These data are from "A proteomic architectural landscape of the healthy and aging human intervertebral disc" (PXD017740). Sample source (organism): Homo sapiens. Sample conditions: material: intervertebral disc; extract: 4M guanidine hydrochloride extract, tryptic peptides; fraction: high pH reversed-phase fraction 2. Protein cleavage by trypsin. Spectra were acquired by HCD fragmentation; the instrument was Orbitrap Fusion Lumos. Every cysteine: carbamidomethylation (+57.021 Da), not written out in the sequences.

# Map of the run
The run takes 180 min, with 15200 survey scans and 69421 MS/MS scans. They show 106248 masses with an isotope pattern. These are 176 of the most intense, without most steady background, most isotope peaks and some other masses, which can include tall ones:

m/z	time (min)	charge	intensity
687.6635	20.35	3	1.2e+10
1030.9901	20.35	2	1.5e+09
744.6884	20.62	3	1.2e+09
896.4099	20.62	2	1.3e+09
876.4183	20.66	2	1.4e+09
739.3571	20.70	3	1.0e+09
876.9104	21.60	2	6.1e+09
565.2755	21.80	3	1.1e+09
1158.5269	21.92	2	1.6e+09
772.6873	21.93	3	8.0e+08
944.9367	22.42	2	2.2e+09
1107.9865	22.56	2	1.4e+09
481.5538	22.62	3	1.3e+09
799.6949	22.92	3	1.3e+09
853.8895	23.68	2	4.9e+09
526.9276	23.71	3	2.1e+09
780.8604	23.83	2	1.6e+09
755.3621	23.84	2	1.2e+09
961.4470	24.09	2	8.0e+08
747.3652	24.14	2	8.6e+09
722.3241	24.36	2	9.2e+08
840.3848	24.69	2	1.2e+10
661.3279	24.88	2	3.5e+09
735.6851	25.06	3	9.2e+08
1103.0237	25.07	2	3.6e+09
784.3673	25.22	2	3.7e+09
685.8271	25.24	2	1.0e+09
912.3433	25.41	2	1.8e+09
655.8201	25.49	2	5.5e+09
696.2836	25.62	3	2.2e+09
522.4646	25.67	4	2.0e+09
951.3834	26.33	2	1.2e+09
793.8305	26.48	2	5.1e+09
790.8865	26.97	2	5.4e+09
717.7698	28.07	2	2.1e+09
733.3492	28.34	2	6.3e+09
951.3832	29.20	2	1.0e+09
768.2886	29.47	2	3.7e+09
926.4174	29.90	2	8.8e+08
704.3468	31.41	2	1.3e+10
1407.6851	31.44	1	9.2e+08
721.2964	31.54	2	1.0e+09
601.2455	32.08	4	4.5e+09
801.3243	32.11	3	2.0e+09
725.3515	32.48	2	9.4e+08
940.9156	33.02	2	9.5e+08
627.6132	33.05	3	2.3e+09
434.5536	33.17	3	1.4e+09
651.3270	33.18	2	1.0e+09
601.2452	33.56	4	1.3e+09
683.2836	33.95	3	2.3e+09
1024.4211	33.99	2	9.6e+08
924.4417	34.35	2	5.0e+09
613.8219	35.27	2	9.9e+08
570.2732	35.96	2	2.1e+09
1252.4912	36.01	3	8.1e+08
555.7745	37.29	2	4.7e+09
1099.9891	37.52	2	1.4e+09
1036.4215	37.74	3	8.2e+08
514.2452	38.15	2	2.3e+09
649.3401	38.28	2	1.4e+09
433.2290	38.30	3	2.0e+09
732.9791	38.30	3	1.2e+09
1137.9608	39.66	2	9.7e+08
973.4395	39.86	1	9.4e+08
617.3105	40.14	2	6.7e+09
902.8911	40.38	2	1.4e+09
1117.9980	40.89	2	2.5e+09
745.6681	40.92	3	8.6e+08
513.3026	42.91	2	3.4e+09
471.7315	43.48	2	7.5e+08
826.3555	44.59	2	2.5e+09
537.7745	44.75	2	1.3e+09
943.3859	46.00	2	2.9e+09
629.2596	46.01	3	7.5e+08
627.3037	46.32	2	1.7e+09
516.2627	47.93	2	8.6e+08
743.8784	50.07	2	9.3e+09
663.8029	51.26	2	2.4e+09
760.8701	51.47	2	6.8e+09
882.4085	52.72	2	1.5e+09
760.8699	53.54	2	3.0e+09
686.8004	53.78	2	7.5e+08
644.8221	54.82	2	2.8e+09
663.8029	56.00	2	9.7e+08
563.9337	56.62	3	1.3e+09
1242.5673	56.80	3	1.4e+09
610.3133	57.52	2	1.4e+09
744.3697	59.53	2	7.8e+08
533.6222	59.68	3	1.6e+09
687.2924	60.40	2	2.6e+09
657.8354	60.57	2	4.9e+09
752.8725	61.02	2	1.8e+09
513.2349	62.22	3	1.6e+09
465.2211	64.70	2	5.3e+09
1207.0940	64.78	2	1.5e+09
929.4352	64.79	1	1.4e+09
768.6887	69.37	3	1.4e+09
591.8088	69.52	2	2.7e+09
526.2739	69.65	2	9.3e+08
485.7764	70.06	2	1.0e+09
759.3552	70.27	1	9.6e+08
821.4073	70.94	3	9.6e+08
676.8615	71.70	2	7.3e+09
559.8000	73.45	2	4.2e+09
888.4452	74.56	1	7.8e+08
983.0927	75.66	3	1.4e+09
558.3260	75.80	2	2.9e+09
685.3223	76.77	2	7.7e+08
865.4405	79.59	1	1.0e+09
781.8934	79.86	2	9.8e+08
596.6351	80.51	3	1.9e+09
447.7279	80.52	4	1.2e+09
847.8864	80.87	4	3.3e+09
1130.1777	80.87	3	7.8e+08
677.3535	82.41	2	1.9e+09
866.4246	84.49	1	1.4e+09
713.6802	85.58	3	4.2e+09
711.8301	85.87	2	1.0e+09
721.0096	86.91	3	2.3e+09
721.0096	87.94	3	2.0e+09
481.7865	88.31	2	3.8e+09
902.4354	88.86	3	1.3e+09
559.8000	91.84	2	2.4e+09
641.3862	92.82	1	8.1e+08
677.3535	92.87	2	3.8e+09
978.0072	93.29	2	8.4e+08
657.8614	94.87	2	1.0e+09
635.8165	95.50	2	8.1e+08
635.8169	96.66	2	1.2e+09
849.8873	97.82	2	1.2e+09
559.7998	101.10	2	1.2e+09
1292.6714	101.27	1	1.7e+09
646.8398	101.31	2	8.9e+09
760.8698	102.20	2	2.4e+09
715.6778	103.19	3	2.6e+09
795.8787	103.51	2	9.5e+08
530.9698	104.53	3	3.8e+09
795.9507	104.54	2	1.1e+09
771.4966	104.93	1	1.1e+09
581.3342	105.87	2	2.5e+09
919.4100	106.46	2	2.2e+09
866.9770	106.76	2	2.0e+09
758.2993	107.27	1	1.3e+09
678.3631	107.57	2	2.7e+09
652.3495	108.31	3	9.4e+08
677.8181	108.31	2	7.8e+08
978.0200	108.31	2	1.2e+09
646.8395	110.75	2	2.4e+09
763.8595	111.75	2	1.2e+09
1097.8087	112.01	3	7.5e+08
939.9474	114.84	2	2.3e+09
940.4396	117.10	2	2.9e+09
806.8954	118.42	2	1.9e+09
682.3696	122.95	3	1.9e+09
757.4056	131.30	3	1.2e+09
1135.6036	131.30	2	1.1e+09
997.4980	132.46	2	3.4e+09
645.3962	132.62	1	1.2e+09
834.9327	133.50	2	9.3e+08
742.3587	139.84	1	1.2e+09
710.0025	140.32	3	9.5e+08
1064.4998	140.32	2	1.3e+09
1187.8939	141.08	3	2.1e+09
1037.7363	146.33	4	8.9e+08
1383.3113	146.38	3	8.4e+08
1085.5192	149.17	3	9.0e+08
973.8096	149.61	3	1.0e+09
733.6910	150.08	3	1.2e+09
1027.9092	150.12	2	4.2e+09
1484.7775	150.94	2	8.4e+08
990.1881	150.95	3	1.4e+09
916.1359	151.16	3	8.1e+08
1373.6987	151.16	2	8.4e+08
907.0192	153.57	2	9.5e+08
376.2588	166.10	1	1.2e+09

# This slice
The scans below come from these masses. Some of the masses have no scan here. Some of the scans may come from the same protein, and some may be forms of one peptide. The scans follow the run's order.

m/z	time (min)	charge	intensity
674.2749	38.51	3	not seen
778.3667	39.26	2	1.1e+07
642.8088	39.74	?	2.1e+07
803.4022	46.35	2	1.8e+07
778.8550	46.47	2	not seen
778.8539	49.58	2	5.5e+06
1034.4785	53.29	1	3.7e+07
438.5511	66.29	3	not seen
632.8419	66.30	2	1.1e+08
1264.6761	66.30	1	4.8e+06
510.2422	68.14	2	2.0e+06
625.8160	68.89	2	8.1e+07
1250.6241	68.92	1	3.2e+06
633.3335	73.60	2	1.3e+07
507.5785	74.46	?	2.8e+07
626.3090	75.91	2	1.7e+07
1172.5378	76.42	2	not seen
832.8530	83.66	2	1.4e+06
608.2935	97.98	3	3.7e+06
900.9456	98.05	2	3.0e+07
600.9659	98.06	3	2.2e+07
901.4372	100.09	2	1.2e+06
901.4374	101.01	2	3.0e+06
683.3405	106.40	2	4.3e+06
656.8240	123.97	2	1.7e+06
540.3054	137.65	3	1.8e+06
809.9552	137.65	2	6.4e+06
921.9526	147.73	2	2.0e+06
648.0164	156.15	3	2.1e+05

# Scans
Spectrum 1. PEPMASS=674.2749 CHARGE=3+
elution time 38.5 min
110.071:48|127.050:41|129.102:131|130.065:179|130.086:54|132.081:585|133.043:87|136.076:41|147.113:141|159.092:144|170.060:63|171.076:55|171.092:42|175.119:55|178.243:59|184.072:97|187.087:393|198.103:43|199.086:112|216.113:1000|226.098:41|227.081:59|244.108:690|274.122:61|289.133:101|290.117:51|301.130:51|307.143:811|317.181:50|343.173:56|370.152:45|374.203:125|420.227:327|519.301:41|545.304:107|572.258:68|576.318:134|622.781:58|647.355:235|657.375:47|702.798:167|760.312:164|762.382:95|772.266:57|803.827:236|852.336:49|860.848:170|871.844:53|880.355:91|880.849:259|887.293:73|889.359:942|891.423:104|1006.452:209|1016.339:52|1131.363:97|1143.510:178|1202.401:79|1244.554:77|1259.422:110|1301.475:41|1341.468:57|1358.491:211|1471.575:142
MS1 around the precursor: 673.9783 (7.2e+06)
Best match: GWGNSDCTHDEDAGVICK
Confidence: firm
Protein: Lysyl oxidase homolog 3 (LOXL3, P58215)
Annotated peaks: 110.071 is immonium H | 129.102 is y1-H2O | 130.086 is y1-NH3 | 133.043 is immonium C(cam) | 147.113 is y1 | 159.092 is immonium W | 216.113 is a2 | 226.098 is b2-H2O | 244.108 is b2 | 274.122 is int. IC | 289.133 is y2-H2O | 290.117 is y2-NH3 | 301.130 is b3 | 307.143 is y2 | 420.227 is y3 | 519.301 is y4 | 572.258 is y10^2+ | 576.318 is y5 | 622.781 is y11^2+ | 647.355 is y6 | 702.798 is y12^2+ | 760.312 is y13^2+ | 762.382 is y7 | 803.827 is y14^2+ | 852.336 is y15-NH3^2+ | 860.848 is y15^2+ | 880.355 is y16-H2O^2+ | 880.849 is y16-NH3^2+ | 889.359 is y16^2+ | 891.423 is y8 | 1006.452 is y9 | 1143.510 is y10 | 1244.554 is y11

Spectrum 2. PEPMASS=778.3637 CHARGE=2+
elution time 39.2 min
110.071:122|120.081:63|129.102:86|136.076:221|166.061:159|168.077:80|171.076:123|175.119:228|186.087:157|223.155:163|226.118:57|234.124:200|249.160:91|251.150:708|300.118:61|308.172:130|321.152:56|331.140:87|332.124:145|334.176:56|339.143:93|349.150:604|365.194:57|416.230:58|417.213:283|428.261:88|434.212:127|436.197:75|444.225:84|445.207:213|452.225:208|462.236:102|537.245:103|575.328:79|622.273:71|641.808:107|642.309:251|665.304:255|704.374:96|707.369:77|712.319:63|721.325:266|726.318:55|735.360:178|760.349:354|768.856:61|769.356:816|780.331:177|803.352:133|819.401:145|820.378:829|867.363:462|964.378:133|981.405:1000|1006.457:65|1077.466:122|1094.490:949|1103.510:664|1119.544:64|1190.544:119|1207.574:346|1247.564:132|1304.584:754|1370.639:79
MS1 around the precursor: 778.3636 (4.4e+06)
Best match: QGYILNSDQTTCR
Confidence: firm
Protein: Matrilin-2 (MATN2, O00339)
Annotated peaks: 136.076 is immonium Y | 168.077 is b2-H2O | 175.119 is y1 | 186.087 is b2 | 321.152 is a3 | 331.140 is b3-H2O | 332.124 is b3-NH3 | 334.176 is int. GYI | 349.150 is b3 | 436.197 is y3 | 444.225 is b4-H2O | 445.207 is b4-NH3 | 462.236 is b4 | 537.245 is y4 | 665.304 is y5 | 769.356 is precursor-H2O^2+ | 780.331 is y6 | 867.363 is y7 | 964.378 is y8-NH3 | 981.405 is y8 | 1077.466 is y9-NH3 | 1094.490 is y9 | 1103.510 is b10-NH3 | 1190.544 is y10-NH3 | 1207.574 is y10 | 1370.639 is y11
Another precursor seems to contribute: LHGGSPWPPCQYR, 2+, precursor 777.87. Ions: 251.150 is b2 | 308.172 is b3 | 365.194 is b4 | 452.225 is b5 | 735.360 is b7 | 820.378 is y6 | 1006.457 is y7 | 1247.564 is y10 | 1304.584 is y11

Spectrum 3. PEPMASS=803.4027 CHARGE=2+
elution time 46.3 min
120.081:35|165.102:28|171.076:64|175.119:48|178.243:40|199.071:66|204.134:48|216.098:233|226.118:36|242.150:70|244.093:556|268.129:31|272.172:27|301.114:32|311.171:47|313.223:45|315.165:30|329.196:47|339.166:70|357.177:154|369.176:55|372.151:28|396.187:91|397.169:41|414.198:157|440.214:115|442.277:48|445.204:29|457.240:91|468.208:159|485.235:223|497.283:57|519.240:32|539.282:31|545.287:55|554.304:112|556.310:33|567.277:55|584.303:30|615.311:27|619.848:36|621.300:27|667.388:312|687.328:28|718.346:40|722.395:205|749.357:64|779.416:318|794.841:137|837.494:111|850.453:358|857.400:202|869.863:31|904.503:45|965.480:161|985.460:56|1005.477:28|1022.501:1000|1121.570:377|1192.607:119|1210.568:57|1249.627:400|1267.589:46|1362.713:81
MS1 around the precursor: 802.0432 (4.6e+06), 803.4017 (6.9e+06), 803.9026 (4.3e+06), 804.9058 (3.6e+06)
Best match: unidentified

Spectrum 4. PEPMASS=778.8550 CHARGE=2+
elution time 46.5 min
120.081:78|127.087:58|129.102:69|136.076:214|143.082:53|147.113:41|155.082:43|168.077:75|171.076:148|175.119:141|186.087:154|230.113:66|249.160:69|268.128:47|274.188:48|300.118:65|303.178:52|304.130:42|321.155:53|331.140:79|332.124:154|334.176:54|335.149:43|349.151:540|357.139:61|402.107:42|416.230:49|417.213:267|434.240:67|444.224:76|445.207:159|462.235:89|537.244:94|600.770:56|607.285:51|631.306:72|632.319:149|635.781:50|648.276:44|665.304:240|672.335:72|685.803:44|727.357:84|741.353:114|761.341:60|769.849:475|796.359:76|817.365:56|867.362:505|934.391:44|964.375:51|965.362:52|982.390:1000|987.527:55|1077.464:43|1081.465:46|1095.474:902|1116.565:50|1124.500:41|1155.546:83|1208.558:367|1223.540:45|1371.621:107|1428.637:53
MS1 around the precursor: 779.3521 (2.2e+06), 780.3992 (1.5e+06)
Against scan 2, this peptide measures about 0.98 Da heavier. Shared peaks include scan 2's b2, b3, b4, y1, y4, y5 and y7. Shifted by that mass: that scan's y8 to 982.390, y9 to 1095.474, y10 to 1208.558, y11 to 1371.621.
Best match: QGYILN[+0.9840]SDQTTCR
Confidence: firm
Protein: Matrilin-2 (MATN2, O00339)
Annotated peaks: 136.076 is immonium Y | 168.077 is b2-H2O | 175.119 is y1 | 186.087 is b2 | 230.113 is int. QT | 321.155 is a3 | 331.140 is b3-H2O | 332.124 is b3-NH3 | 334.176 is int. GYI | 335.149 is y2 | 349.151 is b3 | 434.240 is a4 | 444.224 is b4-H2O | 445.207 is b4-NH3 | 462.235 is b4 | 537.244 is y4 | 648.276 is y5-NH3 | 665.304 is y5 | 672.335 is b6-H2O | 769.849 is precursor-H2O^2+ | 867.362 is y7 | 964.375 is y8-H2O | 965.362 is y8-NH3 | 982.390 is y8 | 1077.464 is y9-H2O | 1095.474 is y9 | 1208.558 is y10 | 1371.621 is y11 | 1428.637 is y12

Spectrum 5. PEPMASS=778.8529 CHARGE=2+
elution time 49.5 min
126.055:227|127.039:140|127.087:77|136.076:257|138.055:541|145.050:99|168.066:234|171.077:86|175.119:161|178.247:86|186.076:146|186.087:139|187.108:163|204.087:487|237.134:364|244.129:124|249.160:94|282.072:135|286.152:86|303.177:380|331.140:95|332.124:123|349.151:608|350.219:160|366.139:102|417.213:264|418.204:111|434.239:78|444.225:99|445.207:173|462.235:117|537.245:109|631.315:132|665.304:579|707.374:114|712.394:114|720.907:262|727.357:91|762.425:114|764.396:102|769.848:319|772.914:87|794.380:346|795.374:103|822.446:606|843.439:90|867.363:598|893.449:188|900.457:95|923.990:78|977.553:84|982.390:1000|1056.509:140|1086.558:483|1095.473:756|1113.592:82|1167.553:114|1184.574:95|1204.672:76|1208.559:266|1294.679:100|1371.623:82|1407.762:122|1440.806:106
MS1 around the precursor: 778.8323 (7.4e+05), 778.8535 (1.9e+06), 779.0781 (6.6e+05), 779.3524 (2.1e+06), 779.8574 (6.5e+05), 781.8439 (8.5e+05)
The same precursor as scan 4, but 3 min later. Recurring here: scan 4's y1, y4, y5, y7, y8, y9, y10 and y11.
Best match: QGYILN[+0.9840]SDQTTCR
Confidence: firm
Protein: Matrilin-2 (MATN2, O00339)
Annotated peaks: 136.076 is immonium Y | 175.119 is y1 | 186.087 is b2 | 331.140 is b3-H2O | 332.124 is b3-NH3 | 349.151 is b3 | 434.239 is a4 | 444.225 is b4-H2O | 445.207 is b4-NH3 | 462.235 is b4 | 537.245 is y4 | 665.304 is y5 | 769.848 is precursor-H2O^2+ | 867.363 is y7 | 982.390 is y8 | 1095.473 is y9 | 1208.559 is y10 | 1371.623 is y11

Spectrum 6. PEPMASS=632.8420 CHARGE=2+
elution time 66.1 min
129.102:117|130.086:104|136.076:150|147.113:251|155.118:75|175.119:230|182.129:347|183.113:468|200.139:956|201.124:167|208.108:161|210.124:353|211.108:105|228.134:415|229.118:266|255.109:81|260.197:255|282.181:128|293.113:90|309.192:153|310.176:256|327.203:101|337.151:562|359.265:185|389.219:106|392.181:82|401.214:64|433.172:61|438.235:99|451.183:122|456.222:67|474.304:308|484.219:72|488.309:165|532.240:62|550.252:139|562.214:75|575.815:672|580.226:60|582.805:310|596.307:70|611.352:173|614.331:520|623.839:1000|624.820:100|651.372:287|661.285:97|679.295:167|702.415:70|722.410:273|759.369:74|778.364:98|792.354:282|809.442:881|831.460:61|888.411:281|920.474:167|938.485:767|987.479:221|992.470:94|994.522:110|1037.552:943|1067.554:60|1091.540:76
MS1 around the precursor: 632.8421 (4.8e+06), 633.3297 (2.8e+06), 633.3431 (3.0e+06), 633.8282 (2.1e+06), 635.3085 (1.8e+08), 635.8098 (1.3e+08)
Best match: QVVESAYEVIK
Confidence: firm
Protein: L-lactate dehydrogenase A chain (LDHA, P00338)
Annotated peaks: 129.102 is y1-H2O | 130.086 is y1-NH3 | 136.076 is immonium Y | 147.113 is y1 | 200.139 is a2 | 201.124 is int. VE-CO | 210.124 is b2-H2O | 211.108 is b2-NH3 | 228.134 is b2 | 229.118 is int. VE | 260.197 is y2 | 293.113 is int. YE | 309.192 is b3-H2O | 310.176 is b3-NH3 | 327.203 is b3 | 359.265 is y3 | 392.181 is int. YEV | 438.235 is b4-H2O | 451.183 is int. ESAY | 488.309 is y4 | 596.307 is b6-H2O | 623.839 is precursor-H2O^2+ | 651.372 is y5 | 722.410 is y6 | 759.369 is b7-H2O | 809.442 is y7 | 888.411 is b8-H2O | 920.474 is y8-H2O | 938.485 is y8 | 987.479 is b9-H2O | 1037.552 is y9

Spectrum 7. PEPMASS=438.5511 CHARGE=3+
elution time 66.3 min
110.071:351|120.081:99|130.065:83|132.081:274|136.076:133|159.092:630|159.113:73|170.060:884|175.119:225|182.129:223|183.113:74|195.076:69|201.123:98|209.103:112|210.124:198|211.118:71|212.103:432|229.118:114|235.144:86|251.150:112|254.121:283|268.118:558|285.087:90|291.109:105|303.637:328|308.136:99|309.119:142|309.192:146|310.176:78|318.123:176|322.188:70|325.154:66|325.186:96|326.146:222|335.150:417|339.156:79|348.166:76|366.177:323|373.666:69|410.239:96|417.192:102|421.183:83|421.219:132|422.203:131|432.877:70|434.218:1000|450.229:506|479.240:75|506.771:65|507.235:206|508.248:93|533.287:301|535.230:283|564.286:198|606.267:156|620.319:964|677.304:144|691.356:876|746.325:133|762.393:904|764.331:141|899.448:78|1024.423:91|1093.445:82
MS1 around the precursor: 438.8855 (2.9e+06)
Best match: WDLHAASVVCR
Confidence: firm
Protein: Lysyl oxidase homolog 3 (LOXL3, P58215)
Annotated peaks: 110.071 is immonium H | 159.092 is immonium W | 175.119 is y1 | 201.123 is int. DL-CO | 209.103 is int. HA | 229.118 is int. DL | 251.150 is int. LH | 318.123 is y2-NH3 | 322.188 is int. LHA | 335.150 is y2 | 366.177 is int. DLH | 417.192 is y3-NH3 | 432.877 is precursor-NH3^3+ | 434.218 is y3 | 450.229 is y8^2+ | 506.771 is y9^2+ | 533.287 is y4 | 564.286 is y10^2+ | 620.319 is y5 | 691.356 is y6 | 762.393 is y7 | 899.448 is y8

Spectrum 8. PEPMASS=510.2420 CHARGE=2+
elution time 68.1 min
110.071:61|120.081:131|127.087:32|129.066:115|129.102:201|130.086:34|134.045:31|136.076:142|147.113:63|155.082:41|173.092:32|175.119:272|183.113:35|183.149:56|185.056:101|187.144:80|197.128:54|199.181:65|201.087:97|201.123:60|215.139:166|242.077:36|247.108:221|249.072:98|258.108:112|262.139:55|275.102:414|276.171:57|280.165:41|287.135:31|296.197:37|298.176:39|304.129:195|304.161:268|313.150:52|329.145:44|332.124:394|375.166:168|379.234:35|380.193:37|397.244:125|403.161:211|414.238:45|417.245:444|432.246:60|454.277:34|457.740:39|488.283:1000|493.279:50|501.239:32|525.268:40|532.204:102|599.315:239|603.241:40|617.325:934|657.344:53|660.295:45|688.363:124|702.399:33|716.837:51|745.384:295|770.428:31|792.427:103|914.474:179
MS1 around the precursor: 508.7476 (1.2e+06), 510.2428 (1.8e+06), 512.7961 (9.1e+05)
Best match: unidentified

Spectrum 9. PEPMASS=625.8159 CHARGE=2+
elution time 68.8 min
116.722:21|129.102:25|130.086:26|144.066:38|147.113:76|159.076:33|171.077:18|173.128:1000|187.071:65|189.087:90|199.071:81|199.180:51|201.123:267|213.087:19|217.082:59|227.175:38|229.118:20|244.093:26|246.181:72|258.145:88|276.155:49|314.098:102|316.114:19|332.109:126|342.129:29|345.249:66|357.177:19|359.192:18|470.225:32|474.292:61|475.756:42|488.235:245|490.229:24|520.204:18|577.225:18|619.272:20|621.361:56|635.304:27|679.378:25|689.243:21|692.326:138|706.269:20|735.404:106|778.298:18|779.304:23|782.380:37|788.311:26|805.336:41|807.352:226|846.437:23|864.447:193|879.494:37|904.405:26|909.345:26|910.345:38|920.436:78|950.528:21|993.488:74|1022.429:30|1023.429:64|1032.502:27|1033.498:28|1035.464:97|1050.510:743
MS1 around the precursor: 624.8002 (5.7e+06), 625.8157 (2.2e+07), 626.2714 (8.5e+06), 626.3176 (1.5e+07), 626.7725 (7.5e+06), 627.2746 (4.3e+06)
Best match: SLGEENFEVVK
Confidence: firm
Protein: Matrilin-2 (MATN2, O00339)
Annotated peaks: 129.102 is y1-H2O | 130.086 is y1-NH3 | 147.113 is y1 | 159.076 is int. GE-CO | 173.128 is a2 | 187.071 is int. GE | 201.123 is b2 | 229.118 is int. EV | 244.093 is int. EN | 246.181 is y2 | 258.145 is b3 | 316.114 is int. GEE | 345.249 is y3 | 474.292 is y4 | 490.229 is int. NFEV | 520.204 is int. EENF | 621.361 is y5 | 735.404 is y6 | 846.437 is y7-H2O | 864.447 is y7 | 993.488 is y8 | 1032.502 is y9-H2O | 1033.498 is y9-H2O isotope | 1050.510 is y9

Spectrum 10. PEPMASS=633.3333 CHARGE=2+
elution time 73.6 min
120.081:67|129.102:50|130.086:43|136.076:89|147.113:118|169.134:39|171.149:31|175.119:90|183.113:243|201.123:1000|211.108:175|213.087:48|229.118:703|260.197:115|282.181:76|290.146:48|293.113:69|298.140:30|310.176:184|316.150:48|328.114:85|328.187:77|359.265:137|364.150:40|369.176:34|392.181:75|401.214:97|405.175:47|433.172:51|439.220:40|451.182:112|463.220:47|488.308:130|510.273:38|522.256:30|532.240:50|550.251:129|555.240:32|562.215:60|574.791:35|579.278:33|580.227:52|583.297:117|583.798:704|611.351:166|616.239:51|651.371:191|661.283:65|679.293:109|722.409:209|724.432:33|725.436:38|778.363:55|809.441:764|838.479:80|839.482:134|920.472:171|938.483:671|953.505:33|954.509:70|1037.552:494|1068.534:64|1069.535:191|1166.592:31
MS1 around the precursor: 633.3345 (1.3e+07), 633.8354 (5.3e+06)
Compared with scan 6, the neutral mass is about 0.98 Da heavier. The peaks in common include that scan's y2, y3, y4, y5, y6, y7, y8 and y9. Shifted by that mass: that scan's b2 to 229.118, b3 to 328.187.
Best match: Q[+0.9840]VVESAYEVIK
Confidence: firm
Protein: L-lactate dehydrogenase A chain (LDHA, P00338)
Annotated peaks: 129.102 is y1-H2O | 130.086 is y1-NH3 | 136.076 is immonium Y | 147.113 is y1 | 201.123 is a2 | 211.108 is b2-H2O | 229.118 is b2 | 260.197 is y2 | 293.113 is int. YE | 298.140 is int. VES-H2O | 310.176 is b3-H2O | 316.150 is int. VES | 328.187 is b3 | 359.265 is y3 | 364.150 is int. AYE | 392.181 is int. YEV | 439.220 is b4-H2O | 451.182 is int. ESAY | 463.220 is int. AYEV | 488.308 is y4 | 510.273 is y9-H2O^2+ | 651.371 is y5 | 722.409 is y6 | 778.363 is b7 | 809.441 is y7 | 920.472 is y8-H2O | 938.483 is y8 | 1037.552 is y9

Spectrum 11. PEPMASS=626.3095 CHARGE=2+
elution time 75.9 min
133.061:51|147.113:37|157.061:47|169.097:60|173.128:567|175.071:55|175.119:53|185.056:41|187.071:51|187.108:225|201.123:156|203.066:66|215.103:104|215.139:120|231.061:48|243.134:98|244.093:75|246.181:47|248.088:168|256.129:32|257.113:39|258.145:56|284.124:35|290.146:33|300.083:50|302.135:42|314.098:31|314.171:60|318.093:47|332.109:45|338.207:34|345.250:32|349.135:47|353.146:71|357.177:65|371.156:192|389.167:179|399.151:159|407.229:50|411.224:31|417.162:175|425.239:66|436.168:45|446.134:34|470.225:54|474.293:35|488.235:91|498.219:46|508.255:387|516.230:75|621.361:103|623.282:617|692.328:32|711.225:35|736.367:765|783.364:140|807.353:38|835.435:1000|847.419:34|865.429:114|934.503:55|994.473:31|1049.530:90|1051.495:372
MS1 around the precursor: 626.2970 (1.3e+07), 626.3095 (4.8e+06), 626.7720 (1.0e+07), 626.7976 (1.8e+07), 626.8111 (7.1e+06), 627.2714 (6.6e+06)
Compared with scan 9, this peptide measures about 0.99 Da heavier. Shared peaks include that scan's b2, b3, y1, y2, y3, y4 and y5. Moved by the same mass: that scan's y7 to 865.429, y8 to 994.473, y9 to 1051.495.
Best match: SLGEEN[+0.9840]FEVVK
Confidence: firm
Protein: Matrilin-2 (MATN2, O00339)
Annotated peaks: 147.113 is y1 | 173.128 is a2 | 201.123 is b2 | 246.181 is y2 | 258.145 is b3 | 345.250 is y3 | 474.293 is y4 | 488.235 is a5 | 498.219 is b5-H2O | 516.230 is b5 | 621.361 is y5 | 847.419 is y7-H2O | 865.429 is y7 | 994.473 is y8 | 1051.495 is y9

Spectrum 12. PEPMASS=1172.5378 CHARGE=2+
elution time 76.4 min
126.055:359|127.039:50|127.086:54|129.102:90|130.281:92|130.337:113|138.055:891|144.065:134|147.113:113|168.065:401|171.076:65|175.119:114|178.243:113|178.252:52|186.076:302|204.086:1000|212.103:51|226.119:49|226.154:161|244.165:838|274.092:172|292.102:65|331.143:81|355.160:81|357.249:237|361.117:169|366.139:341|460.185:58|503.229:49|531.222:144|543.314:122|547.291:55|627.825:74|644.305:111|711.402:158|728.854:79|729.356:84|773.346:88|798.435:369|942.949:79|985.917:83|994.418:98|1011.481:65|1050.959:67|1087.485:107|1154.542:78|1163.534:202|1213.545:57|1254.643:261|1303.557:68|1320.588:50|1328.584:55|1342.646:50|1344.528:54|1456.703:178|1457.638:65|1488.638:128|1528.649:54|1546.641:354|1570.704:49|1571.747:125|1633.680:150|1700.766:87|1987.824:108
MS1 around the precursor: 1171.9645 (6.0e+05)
Best match: GICEALEDSDGRQDSPAGELPK
Confidence: firm
Protein: Matrilin-2 (MATN2, O00339)
Annotated peaks: 129.102 is y1-H2O | 147.113 is y1 | 226.119 is int. PAG | 226.154 is y2-H2O | 244.165 is y2 | 331.143 is b3 | 355.160 is int. PAGE | 357.249 is y3 | 361.117 is int. CEA | 460.185 is b4 | 503.229 is a5 | 531.222 is b5 | 543.314 is y5 | 627.825 is y12^2+ | 644.305 is b6 | 711.402 is y7 | 728.854 is y14^2+ | 729.356 is y14^2+ isotope | 773.346 is b7 | 798.435 is y8 | 942.949 is y18^2+ | 994.418 is b19^2+ | 1050.959 is b20^2+ | 1087.485 is y20^2+ | 1163.534 is precursor-H2O^2+ | 1254.643 is y12 | 1303.557 is b12 | 1456.703 is y14 | 1546.641 is b14 | 1633.680 is b15 | 1700.766 is y16 | 1987.824 is b19

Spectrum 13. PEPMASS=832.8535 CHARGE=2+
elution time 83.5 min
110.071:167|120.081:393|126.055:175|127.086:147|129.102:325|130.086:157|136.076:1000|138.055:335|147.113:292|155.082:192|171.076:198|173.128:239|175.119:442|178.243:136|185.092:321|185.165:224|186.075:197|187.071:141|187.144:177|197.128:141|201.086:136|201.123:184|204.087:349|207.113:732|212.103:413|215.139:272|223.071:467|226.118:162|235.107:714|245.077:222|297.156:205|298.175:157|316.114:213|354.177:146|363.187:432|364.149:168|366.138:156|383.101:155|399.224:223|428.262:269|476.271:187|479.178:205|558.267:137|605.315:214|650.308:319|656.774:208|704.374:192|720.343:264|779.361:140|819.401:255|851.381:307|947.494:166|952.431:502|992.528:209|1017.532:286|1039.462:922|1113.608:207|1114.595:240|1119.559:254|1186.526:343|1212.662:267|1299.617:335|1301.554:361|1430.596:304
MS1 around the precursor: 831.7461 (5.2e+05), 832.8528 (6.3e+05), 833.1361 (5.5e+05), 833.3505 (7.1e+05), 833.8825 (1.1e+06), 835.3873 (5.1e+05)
Best match: YAEDFSTMDEISEK
Confidence: firm
Protein: Matrilin-2 (MATN2, O00339)
Annotated peaks: 120.081 is immonium F | 129.102 is y1-H2O | 130.086 is y1-NH3 | 136.076 is immonium Y | 147.113 is y1 | 173.128 is int. IS-CO | 201.086 is int. AE | 201.123 is int. IS | 207.113 is a2 | 235.107 is b2 | 245.077 is int. ED | 316.114 is int. AED | 363.187 is y3 | 364.149 is b3 | 476.271 is y4 | 479.178 is b4 | 605.315 is y5 | 720.343 is y6 | 851.381 is y7 | 952.431 is y8 | 1039.462 is y9 | 1186.526 is y10 | 1301.554 is y11 | 1430.596 is y12

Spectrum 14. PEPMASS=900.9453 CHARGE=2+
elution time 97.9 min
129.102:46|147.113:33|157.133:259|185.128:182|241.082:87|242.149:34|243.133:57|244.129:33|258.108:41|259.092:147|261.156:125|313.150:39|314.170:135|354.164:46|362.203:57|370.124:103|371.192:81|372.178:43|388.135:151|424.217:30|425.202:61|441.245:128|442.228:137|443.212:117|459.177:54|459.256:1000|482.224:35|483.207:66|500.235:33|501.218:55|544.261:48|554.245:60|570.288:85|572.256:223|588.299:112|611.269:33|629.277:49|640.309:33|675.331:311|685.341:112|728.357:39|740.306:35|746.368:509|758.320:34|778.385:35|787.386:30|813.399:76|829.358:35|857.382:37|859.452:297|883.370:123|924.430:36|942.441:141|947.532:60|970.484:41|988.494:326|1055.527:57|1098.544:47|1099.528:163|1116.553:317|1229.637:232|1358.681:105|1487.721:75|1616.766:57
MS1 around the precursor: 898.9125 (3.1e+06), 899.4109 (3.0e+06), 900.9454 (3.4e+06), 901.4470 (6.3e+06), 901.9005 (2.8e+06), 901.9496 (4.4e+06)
Best match: AIEEELQEIASEPTNK
Confidence: firm
Protein: Matrilin-2 (MATN2, O00339)
Annotated peaks: 129.102 is y1-H2O | 147.113 is y1 | 157.133 is a2 | 185.128 is b2 | 241.082 is int. EE-H2O | 242.149 is int. LQ | 243.133 is int. IE | 244.129 is y2-NH3 | 258.108 is int. QE | 259.092 is int. EE | 261.156 is y2 | 313.150 is int. PTN | 314.170 is b3 | 354.164 is int. IEE-H2O | 362.203 is y3 | 370.124 is int. EEE-H2O | 371.192 is int. ELQ | 372.178 is int. IEE | 388.135 is int. EEE | 425.202 is b4-H2O | 441.245 is y4-H2O | 442.228 is y4-NH3 | 443.212 is b4 | 459.256 is y4 | 500.235 is int. EELQ | 501.218 is int. IEEE | 544.261 is a5 | 554.245 is b5-H2O | 570.288 is y5-H2O | 572.256 is b5 | 588.299 is y5 | 675.331 is y6 | 685.341 is b6 | 728.357 is y7-H2O | 746.368 is y7 | 813.399 is b7 | 859.452 is y8 | 924.430 is b8-H2O | 942.441 is b8 | 970.484 is y9-H2O | 988.494 is y9 | 1055.527 is b9 | 1098.544 is y10-H2O | 1099.528 is y10-NH3 | 1116.553 is y10 | 1229.637 is y11 | 1358.681 is y12 | 1487.721 is y13 | 1616.766 is y14

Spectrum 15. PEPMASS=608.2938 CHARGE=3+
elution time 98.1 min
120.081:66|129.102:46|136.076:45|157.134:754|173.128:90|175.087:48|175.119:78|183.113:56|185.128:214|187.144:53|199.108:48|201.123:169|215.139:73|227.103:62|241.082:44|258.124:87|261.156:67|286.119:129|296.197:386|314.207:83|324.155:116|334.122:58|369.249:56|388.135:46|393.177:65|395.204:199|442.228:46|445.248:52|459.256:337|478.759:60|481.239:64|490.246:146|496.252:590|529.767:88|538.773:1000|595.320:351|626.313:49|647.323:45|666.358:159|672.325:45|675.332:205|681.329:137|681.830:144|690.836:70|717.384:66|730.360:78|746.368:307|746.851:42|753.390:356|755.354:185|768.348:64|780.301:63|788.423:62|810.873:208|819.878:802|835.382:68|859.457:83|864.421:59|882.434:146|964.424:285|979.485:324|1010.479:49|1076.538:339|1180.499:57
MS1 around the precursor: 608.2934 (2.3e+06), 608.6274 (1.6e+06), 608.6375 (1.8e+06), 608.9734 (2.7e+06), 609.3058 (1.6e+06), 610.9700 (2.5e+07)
Against scan 14, the neutral mass is about 21.98 Da heavier. Recurring here: that scan's b2, y2, y4, y6, y7 and y8. Shifted by that mass: that scan's b8 to 964.424, y9 to 1010.479.
Best match: AIEEELQEIASEPTNK, carrying a sodium ion in place of a proton (+21.982 Da) at an undetermined site
Confidence: good
Protein: Matrilin-2 (MATN2, O00339)
Annotated peaks: 129.102 is y1-H2O | 157.134 is a2 | 185.128 is b2 | 261.156 is y2 | 388.135 is int. EEE | 393.177 is int. LQE[+21.9819] | 442.228 is y4-NH3 | 459.256 is y4 | 626.313 is y11^2+ | 675.332 is y6 | 681.830 is y12-H2O^2+ | 690.836 is y12^2+ | 746.368 is y7 | 755.354 is y13^2+ | 810.873 is y14-H2O^2+ | 819.878 is y14^2+ | 859.457 is y8 | 964.424 is b8 | 1010.479 is y9

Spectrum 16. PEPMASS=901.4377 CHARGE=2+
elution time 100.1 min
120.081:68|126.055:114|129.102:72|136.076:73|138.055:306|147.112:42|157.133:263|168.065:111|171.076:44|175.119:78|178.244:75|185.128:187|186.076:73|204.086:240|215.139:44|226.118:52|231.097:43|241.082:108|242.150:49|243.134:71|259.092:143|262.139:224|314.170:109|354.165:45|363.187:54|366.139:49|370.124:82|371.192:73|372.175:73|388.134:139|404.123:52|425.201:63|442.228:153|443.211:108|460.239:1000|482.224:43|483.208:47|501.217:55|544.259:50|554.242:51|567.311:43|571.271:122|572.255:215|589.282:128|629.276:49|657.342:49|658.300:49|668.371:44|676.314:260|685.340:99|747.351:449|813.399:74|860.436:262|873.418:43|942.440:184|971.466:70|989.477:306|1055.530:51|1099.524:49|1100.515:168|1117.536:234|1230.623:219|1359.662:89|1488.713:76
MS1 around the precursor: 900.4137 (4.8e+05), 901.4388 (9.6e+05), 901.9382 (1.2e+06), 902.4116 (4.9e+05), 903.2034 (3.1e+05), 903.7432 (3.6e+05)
Compared with scan 14, this peptide measures about 0.98 Da heavier. Shared peaks include scan 14's b3, b4, b5, b6, b7, b8, b9 and y1. Moved by the same mass: scan 14's y2 to 262.139, y3 to 363.187, y4 to 460.239, y5 to 589.282, y6 to 676.314.
Best match: AIEEELQEIASEPTN[+0.9840]K
Confidence: firm
Protein: Matrilin-2 (MATN2, O00339)
Annotated peaks: 129.102 is y1-H2O | 147.112 is y1 | 157.133 is a2 | 185.128 is b2 | 215.139 is int. IE-CO | 231.097 is int. EE-CO | 241.082 is int. EE-H2O | 242.150 is int. LQ | 243.134 is int. IE | 259.092 is int. EE | 262.139 is y2 | 314.170 is b3 | 354.165 is int. IEE-H2O | 363.187 is y3 | 370.124 is int. EEE-H2O | 371.192 is int. ELQ | 372.175 is int. IEE | 388.134 is int. EEE | 425.201 is b4-H2O | 442.228 is y4-H2O | 443.211 is b4 | 460.239 is y4 | 501.217 is int. IEEE | 544.259 is a5 | 554.242 is b5-H2O | 571.271 is y5-H2O | 572.255 is b5 | 589.282 is y5 | 657.342 is a6 | 658.300 is y6-H2O | 676.314 is y6 | 685.340 is b6 | 747.351 is y7 | 813.399 is b7 | 860.436 is y8 | 942.440 is b8 | 971.466 is y9-H2O | 989.477 is y9 | 1055.530 is b9 | 1099.524 is y10-H2O | 1100.515 is y10-NH3 | 1117.536 is y10 | 1230.623 is y11 | 1359.662 is y12 | 1488.713 is y13

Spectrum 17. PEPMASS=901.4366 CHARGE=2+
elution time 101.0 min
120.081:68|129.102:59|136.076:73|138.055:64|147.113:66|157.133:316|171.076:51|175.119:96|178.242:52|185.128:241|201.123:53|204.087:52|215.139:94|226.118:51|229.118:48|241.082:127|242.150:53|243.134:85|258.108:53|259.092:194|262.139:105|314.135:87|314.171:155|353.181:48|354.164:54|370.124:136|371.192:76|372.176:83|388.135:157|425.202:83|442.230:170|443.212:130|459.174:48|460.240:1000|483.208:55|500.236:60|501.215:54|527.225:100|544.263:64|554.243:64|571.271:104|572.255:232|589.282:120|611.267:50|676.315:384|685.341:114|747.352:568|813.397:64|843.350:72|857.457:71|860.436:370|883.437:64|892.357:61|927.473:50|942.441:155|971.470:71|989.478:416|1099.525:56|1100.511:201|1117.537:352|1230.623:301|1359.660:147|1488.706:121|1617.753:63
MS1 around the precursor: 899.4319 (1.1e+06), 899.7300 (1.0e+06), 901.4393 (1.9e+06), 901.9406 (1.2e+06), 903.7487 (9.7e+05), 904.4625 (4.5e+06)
The same precursor as scan 16. Shared peaks include scan 16's y6, y7, y8, y9, y10, y11, y12 and y13.
Best match: AIEEELQEIASEPTN[+0.9840]K
Confidence: firm
Protein: Matrilin-2 (MATN2, O00339)
Annotated peaks: 129.102 is y1-H2O | 147.113 is y1 | 157.133 is a2 | 185.128 is b2 | 215.139 is int. IE-CO | 241.082 is int. EE-H2O | 242.150 is int. LQ | 243.134 is int. IE | 258.108 is int. QE | 259.092 is int. EE | 262.139 is y2 | 314.135 is int. SEP | 314.171 is b3 | 353.181 is int. ELQ-H2O | 354.164 is int. IEE-H2O | 370.124 is int. EEE-H2O | 371.192 is int. ELQ | 372.176 is int. IEE | 388.135 is int. EEE | 425.202 is b4-H2O | 442.230 is y4-H2O | 443.212 is b4 | 460.240 is y4 | 500.236 is int. EELQ | 501.215 is int. IEEE | 544.263 is a5 | 554.243 is b5-H2O | 571.271 is y5-H2O | 572.255 is b5 | 589.282 is y5 | 676.315 is y6 | 685.341 is b6 | 747.352 is y7 | 813.397 is b7 | 860.436 is y8 | 942.441 is b8 | 971.470 is y9-H2O | 989.478 is y9 | 1099.525 is y10-H2O | 1100.511 is y10-NH3 | 1117.537 is y10 | 1230.623 is y11 | 1359.660 is y12 | 1488.706 is y13 | 1617.753 is y14

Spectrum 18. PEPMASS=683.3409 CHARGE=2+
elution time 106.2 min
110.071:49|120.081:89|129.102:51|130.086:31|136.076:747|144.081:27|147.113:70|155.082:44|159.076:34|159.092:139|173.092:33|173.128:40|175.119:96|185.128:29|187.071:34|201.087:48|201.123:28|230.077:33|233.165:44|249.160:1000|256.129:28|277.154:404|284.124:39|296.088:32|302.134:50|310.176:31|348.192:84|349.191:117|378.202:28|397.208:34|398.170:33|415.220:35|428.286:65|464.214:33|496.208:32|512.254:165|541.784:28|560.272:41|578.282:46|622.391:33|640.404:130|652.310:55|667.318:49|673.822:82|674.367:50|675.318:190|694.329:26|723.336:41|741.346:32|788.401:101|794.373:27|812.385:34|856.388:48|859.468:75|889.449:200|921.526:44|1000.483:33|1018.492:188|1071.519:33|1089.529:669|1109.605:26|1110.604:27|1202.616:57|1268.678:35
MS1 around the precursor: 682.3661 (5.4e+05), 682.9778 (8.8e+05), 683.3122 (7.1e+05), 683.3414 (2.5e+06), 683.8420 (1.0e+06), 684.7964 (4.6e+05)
Best match: YLAETLYYAMK
Confidence: firm
Protein: Annexin A5 (ANXA5, P08758)
Annotated peaks: 129.102 is y1-H2O | 130.086 is y1-NH3 | 136.076 is immonium Y | 147.113 is y1 | 173.092 is int. AE-CO | 185.128 is int. LA | 201.087 is int. AE | 249.160 is a2 | 277.154 is b2 | 284.124 is int. AET-H2O | 302.134 is int. AET | 348.192 is b3 | 349.191 is y3 | 378.202 is int. TLY | 398.170 is int. YYA | 415.220 is int. LAET | 512.254 is y4 | 560.272 is b5-H2O | 578.282 is b5 | 675.318 is y5 | 788.401 is y6 | 889.449 is y7 | 1000.483 is y8-H2O | 1018.492 is y8 | 1071.519 is y9-H2O | 1089.529 is y9 | 1202.616 is y10

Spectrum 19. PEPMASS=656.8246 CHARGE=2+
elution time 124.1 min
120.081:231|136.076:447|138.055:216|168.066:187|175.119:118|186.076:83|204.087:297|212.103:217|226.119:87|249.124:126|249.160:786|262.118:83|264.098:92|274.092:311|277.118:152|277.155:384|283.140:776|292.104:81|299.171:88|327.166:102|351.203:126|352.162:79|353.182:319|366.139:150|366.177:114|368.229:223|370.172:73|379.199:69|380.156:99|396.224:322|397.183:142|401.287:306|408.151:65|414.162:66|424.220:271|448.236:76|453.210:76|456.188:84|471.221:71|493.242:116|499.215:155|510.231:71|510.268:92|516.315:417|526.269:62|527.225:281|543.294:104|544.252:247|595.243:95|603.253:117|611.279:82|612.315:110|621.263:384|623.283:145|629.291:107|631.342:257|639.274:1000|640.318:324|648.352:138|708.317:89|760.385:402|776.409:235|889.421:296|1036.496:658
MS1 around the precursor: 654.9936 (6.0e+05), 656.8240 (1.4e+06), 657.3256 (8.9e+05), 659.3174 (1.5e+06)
Best match: YLFEEDN[+0.9840]LLR
Confidence: firm
Protein: Matrilin-2 (MATN2, O00339)
Annotated peaks: 120.081 is immonium F | 136.076 is immonium Y | 175.119 is y1 | 249.160 is a2 | 277.155 is b2 | 396.224 is a3 | 401.287 is y3 | 424.220 is b3 | 516.315 is y4 | 631.342 is y5 | 760.385 is y6 | 889.421 is y7 | 1036.496 is y8

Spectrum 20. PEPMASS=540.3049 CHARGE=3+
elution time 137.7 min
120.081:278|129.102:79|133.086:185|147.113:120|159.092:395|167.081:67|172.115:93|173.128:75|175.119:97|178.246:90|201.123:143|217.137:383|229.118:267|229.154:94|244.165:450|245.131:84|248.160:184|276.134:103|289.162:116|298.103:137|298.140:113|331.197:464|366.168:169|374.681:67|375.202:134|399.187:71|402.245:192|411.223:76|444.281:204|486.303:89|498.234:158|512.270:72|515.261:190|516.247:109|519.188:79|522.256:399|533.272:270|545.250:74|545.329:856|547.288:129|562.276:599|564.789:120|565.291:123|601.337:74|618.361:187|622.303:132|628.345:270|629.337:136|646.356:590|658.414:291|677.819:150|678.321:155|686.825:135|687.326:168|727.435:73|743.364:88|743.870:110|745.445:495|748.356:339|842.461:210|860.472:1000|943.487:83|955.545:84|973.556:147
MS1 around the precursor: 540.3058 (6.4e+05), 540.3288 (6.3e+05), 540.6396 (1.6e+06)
Best match: QFVTGIIDSLTISPK
Confidence: firm
Protein: Matrilin-2 (MATN2, O00339)
Annotated peaks: 120.081 is immonium F | 129.102 is y1-H2O | 147.113 is y1 | 173.128 is int. VT-CO | 201.123 is int. VT | 229.118 is int. ID | 244.165 is y2 | 276.134 is b2 | 331.197 is y3 | 375.202 is b3 | 444.281 is y4 | 515.261 is b5-H2O | 516.247 is b5-NH3 | 533.272 is b5 | 545.329 is y5 | 618.361 is a6 | 628.345 is b6-H2O | 646.356 is b6 | 658.414 is y6 | 727.435 is y7-H2O | 745.445 is y7 | 842.461 is y8-H2O | 860.472 is y8 | 943.487 is b9-H2O | 955.545 is y9-H2O | 973.556 is y9

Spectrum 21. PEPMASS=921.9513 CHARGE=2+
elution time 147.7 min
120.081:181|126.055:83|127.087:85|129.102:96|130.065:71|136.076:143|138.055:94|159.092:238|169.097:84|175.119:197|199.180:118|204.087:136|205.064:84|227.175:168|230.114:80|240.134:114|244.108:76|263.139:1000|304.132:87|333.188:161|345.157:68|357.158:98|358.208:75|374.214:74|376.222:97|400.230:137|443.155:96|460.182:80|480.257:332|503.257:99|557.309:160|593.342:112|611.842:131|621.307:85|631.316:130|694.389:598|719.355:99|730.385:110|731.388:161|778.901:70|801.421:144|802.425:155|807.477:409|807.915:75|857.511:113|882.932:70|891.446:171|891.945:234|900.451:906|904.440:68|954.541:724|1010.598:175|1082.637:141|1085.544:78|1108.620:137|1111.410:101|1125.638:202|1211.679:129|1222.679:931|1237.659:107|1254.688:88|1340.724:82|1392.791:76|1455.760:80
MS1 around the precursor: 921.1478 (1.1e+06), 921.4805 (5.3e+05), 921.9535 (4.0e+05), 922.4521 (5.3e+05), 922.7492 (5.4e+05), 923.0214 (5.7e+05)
Best match: WGTDEEK[+43.0058]FITIFGTR
Confidence: good
Protein: Annexin A5 (ANXA5, P08758)
Annotated peaks: 120.081 is immonium F | 159.092 is immonium W | 175.119 is y1 | 244.108 is b2 | 333.188 is y3 | 345.157 is b3 | 460.182 is b4 | 480.257 is y4 | 593.342 is y5 | 694.389 is y6 | 807.477 is y7 | 954.541 is y8 | 1108.620 is y9-NH3 | 1125.638 is y9 | 1237.659 is y10-NH3 | 1254.688 is y10

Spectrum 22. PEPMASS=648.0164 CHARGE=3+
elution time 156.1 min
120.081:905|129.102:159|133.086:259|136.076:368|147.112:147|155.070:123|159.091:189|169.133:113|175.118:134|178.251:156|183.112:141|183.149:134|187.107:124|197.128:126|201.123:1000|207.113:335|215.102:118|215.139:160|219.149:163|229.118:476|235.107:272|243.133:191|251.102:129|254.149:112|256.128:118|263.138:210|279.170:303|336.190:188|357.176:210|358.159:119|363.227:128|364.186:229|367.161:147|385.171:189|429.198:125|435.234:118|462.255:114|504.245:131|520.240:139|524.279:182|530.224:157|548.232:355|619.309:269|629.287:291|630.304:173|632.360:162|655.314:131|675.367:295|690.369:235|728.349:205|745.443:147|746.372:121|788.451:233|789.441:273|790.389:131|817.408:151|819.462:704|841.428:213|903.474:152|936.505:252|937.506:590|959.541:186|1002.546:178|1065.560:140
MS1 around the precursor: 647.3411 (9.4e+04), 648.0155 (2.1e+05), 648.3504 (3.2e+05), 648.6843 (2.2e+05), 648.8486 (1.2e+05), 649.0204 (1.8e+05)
Best match: DLADELALVDVIEDK[+43.0058]LK
Confidence: speculative
Protein: L-lactate dehydrogenase A chain (LDHA, P00338), if the peptide is right
Annotated peaks: 129.102 is y1-H2O | 147.112 is y1 | 201.123 is a2 | 229.118 is b2 | 675.367 is y5 | 728.349 is b7 | 788.451 is y6 | 841.428 is b8 | 1002.546 is y8

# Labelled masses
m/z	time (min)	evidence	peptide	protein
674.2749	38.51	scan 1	GWGNSDCTHDEDAGVICK	LOXL3
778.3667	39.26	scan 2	QGYILNSDQTTCR	MATN2
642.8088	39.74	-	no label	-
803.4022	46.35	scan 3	no label	-
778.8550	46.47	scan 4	QGYILN[+0.9840]SDQTTCR	MATN2
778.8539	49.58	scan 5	QGYILN[+0.9840]SDQTTCR	MATN2
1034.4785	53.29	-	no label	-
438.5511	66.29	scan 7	WDLHAASVVCR	LOXL3
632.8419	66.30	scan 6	QVVESAYEVIK	LDHA
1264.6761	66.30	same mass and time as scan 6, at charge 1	QVVESAYEVIK	LDHA
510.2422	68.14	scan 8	no label	-
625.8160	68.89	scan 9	SLGEENFEVVK	MATN2
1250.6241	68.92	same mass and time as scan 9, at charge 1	SLGEENFEVVK	MATN2
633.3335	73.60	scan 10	Q[+0.9840]VVESAYEVIK	LDHA
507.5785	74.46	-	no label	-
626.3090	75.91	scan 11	SLGEEN[+0.9840]FEVVK	MATN2
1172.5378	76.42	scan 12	GICEALEDSDGRQDSPAGELPK	MATN2
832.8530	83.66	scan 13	YAEDFSTMDEISEK	MATN2
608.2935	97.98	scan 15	AIEEELQEIASEPTNK and a sodium ion in place of a proton (+21.982 Da), position not fixed by the fragments	MATN2
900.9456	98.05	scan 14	AIEEELQEIASEPTNK	MATN2
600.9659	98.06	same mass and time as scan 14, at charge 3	AIEEELQEIASEPTNK	MATN2
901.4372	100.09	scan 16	AIEEELQEIASEPTN[+0.9840]K	MATN2
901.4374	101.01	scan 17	AIEEELQEIASEPTN[+0.9840]K	MATN2
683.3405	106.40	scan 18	YLAETLYYAMK	ANXA5
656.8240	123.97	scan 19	YLFEEDN[+0.9840]LLR	MATN2
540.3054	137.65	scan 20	QFVTGIIDSLTISPK	MATN2
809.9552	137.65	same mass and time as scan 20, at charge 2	QFVTGIIDSLTISPK	MATN2
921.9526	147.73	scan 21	WGTDEEK[+43.0058]FITIFGTR	ANXA5
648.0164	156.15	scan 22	DLADELALVDVIEDK[+43.0058]LK (only a guess)	LDHA, if the peptide is right

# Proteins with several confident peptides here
- Scans 1 and 7: 2 peptides of Lysyl oxidase homolog 3 (LOXL3, P58215). These scans cover residues 128-145 and 336-346 of its 753 residues.
- Scans 2, 4, 5, 9, 11, 12, 13, 14, 15, 16, 17, 19 and 20: 7 peptides of Matrilin-2 (MATN2, O00339). These scans cover residues 266-278, 665-690, 797-812, 816-829, 833-854 and 884-893 of its 956 residues.
- Scans 18 and 21: 2 peptides of Annexin A5 (ANXA5, P08758). These scans cover residues 187-201 and 250-260 of its 320 residues.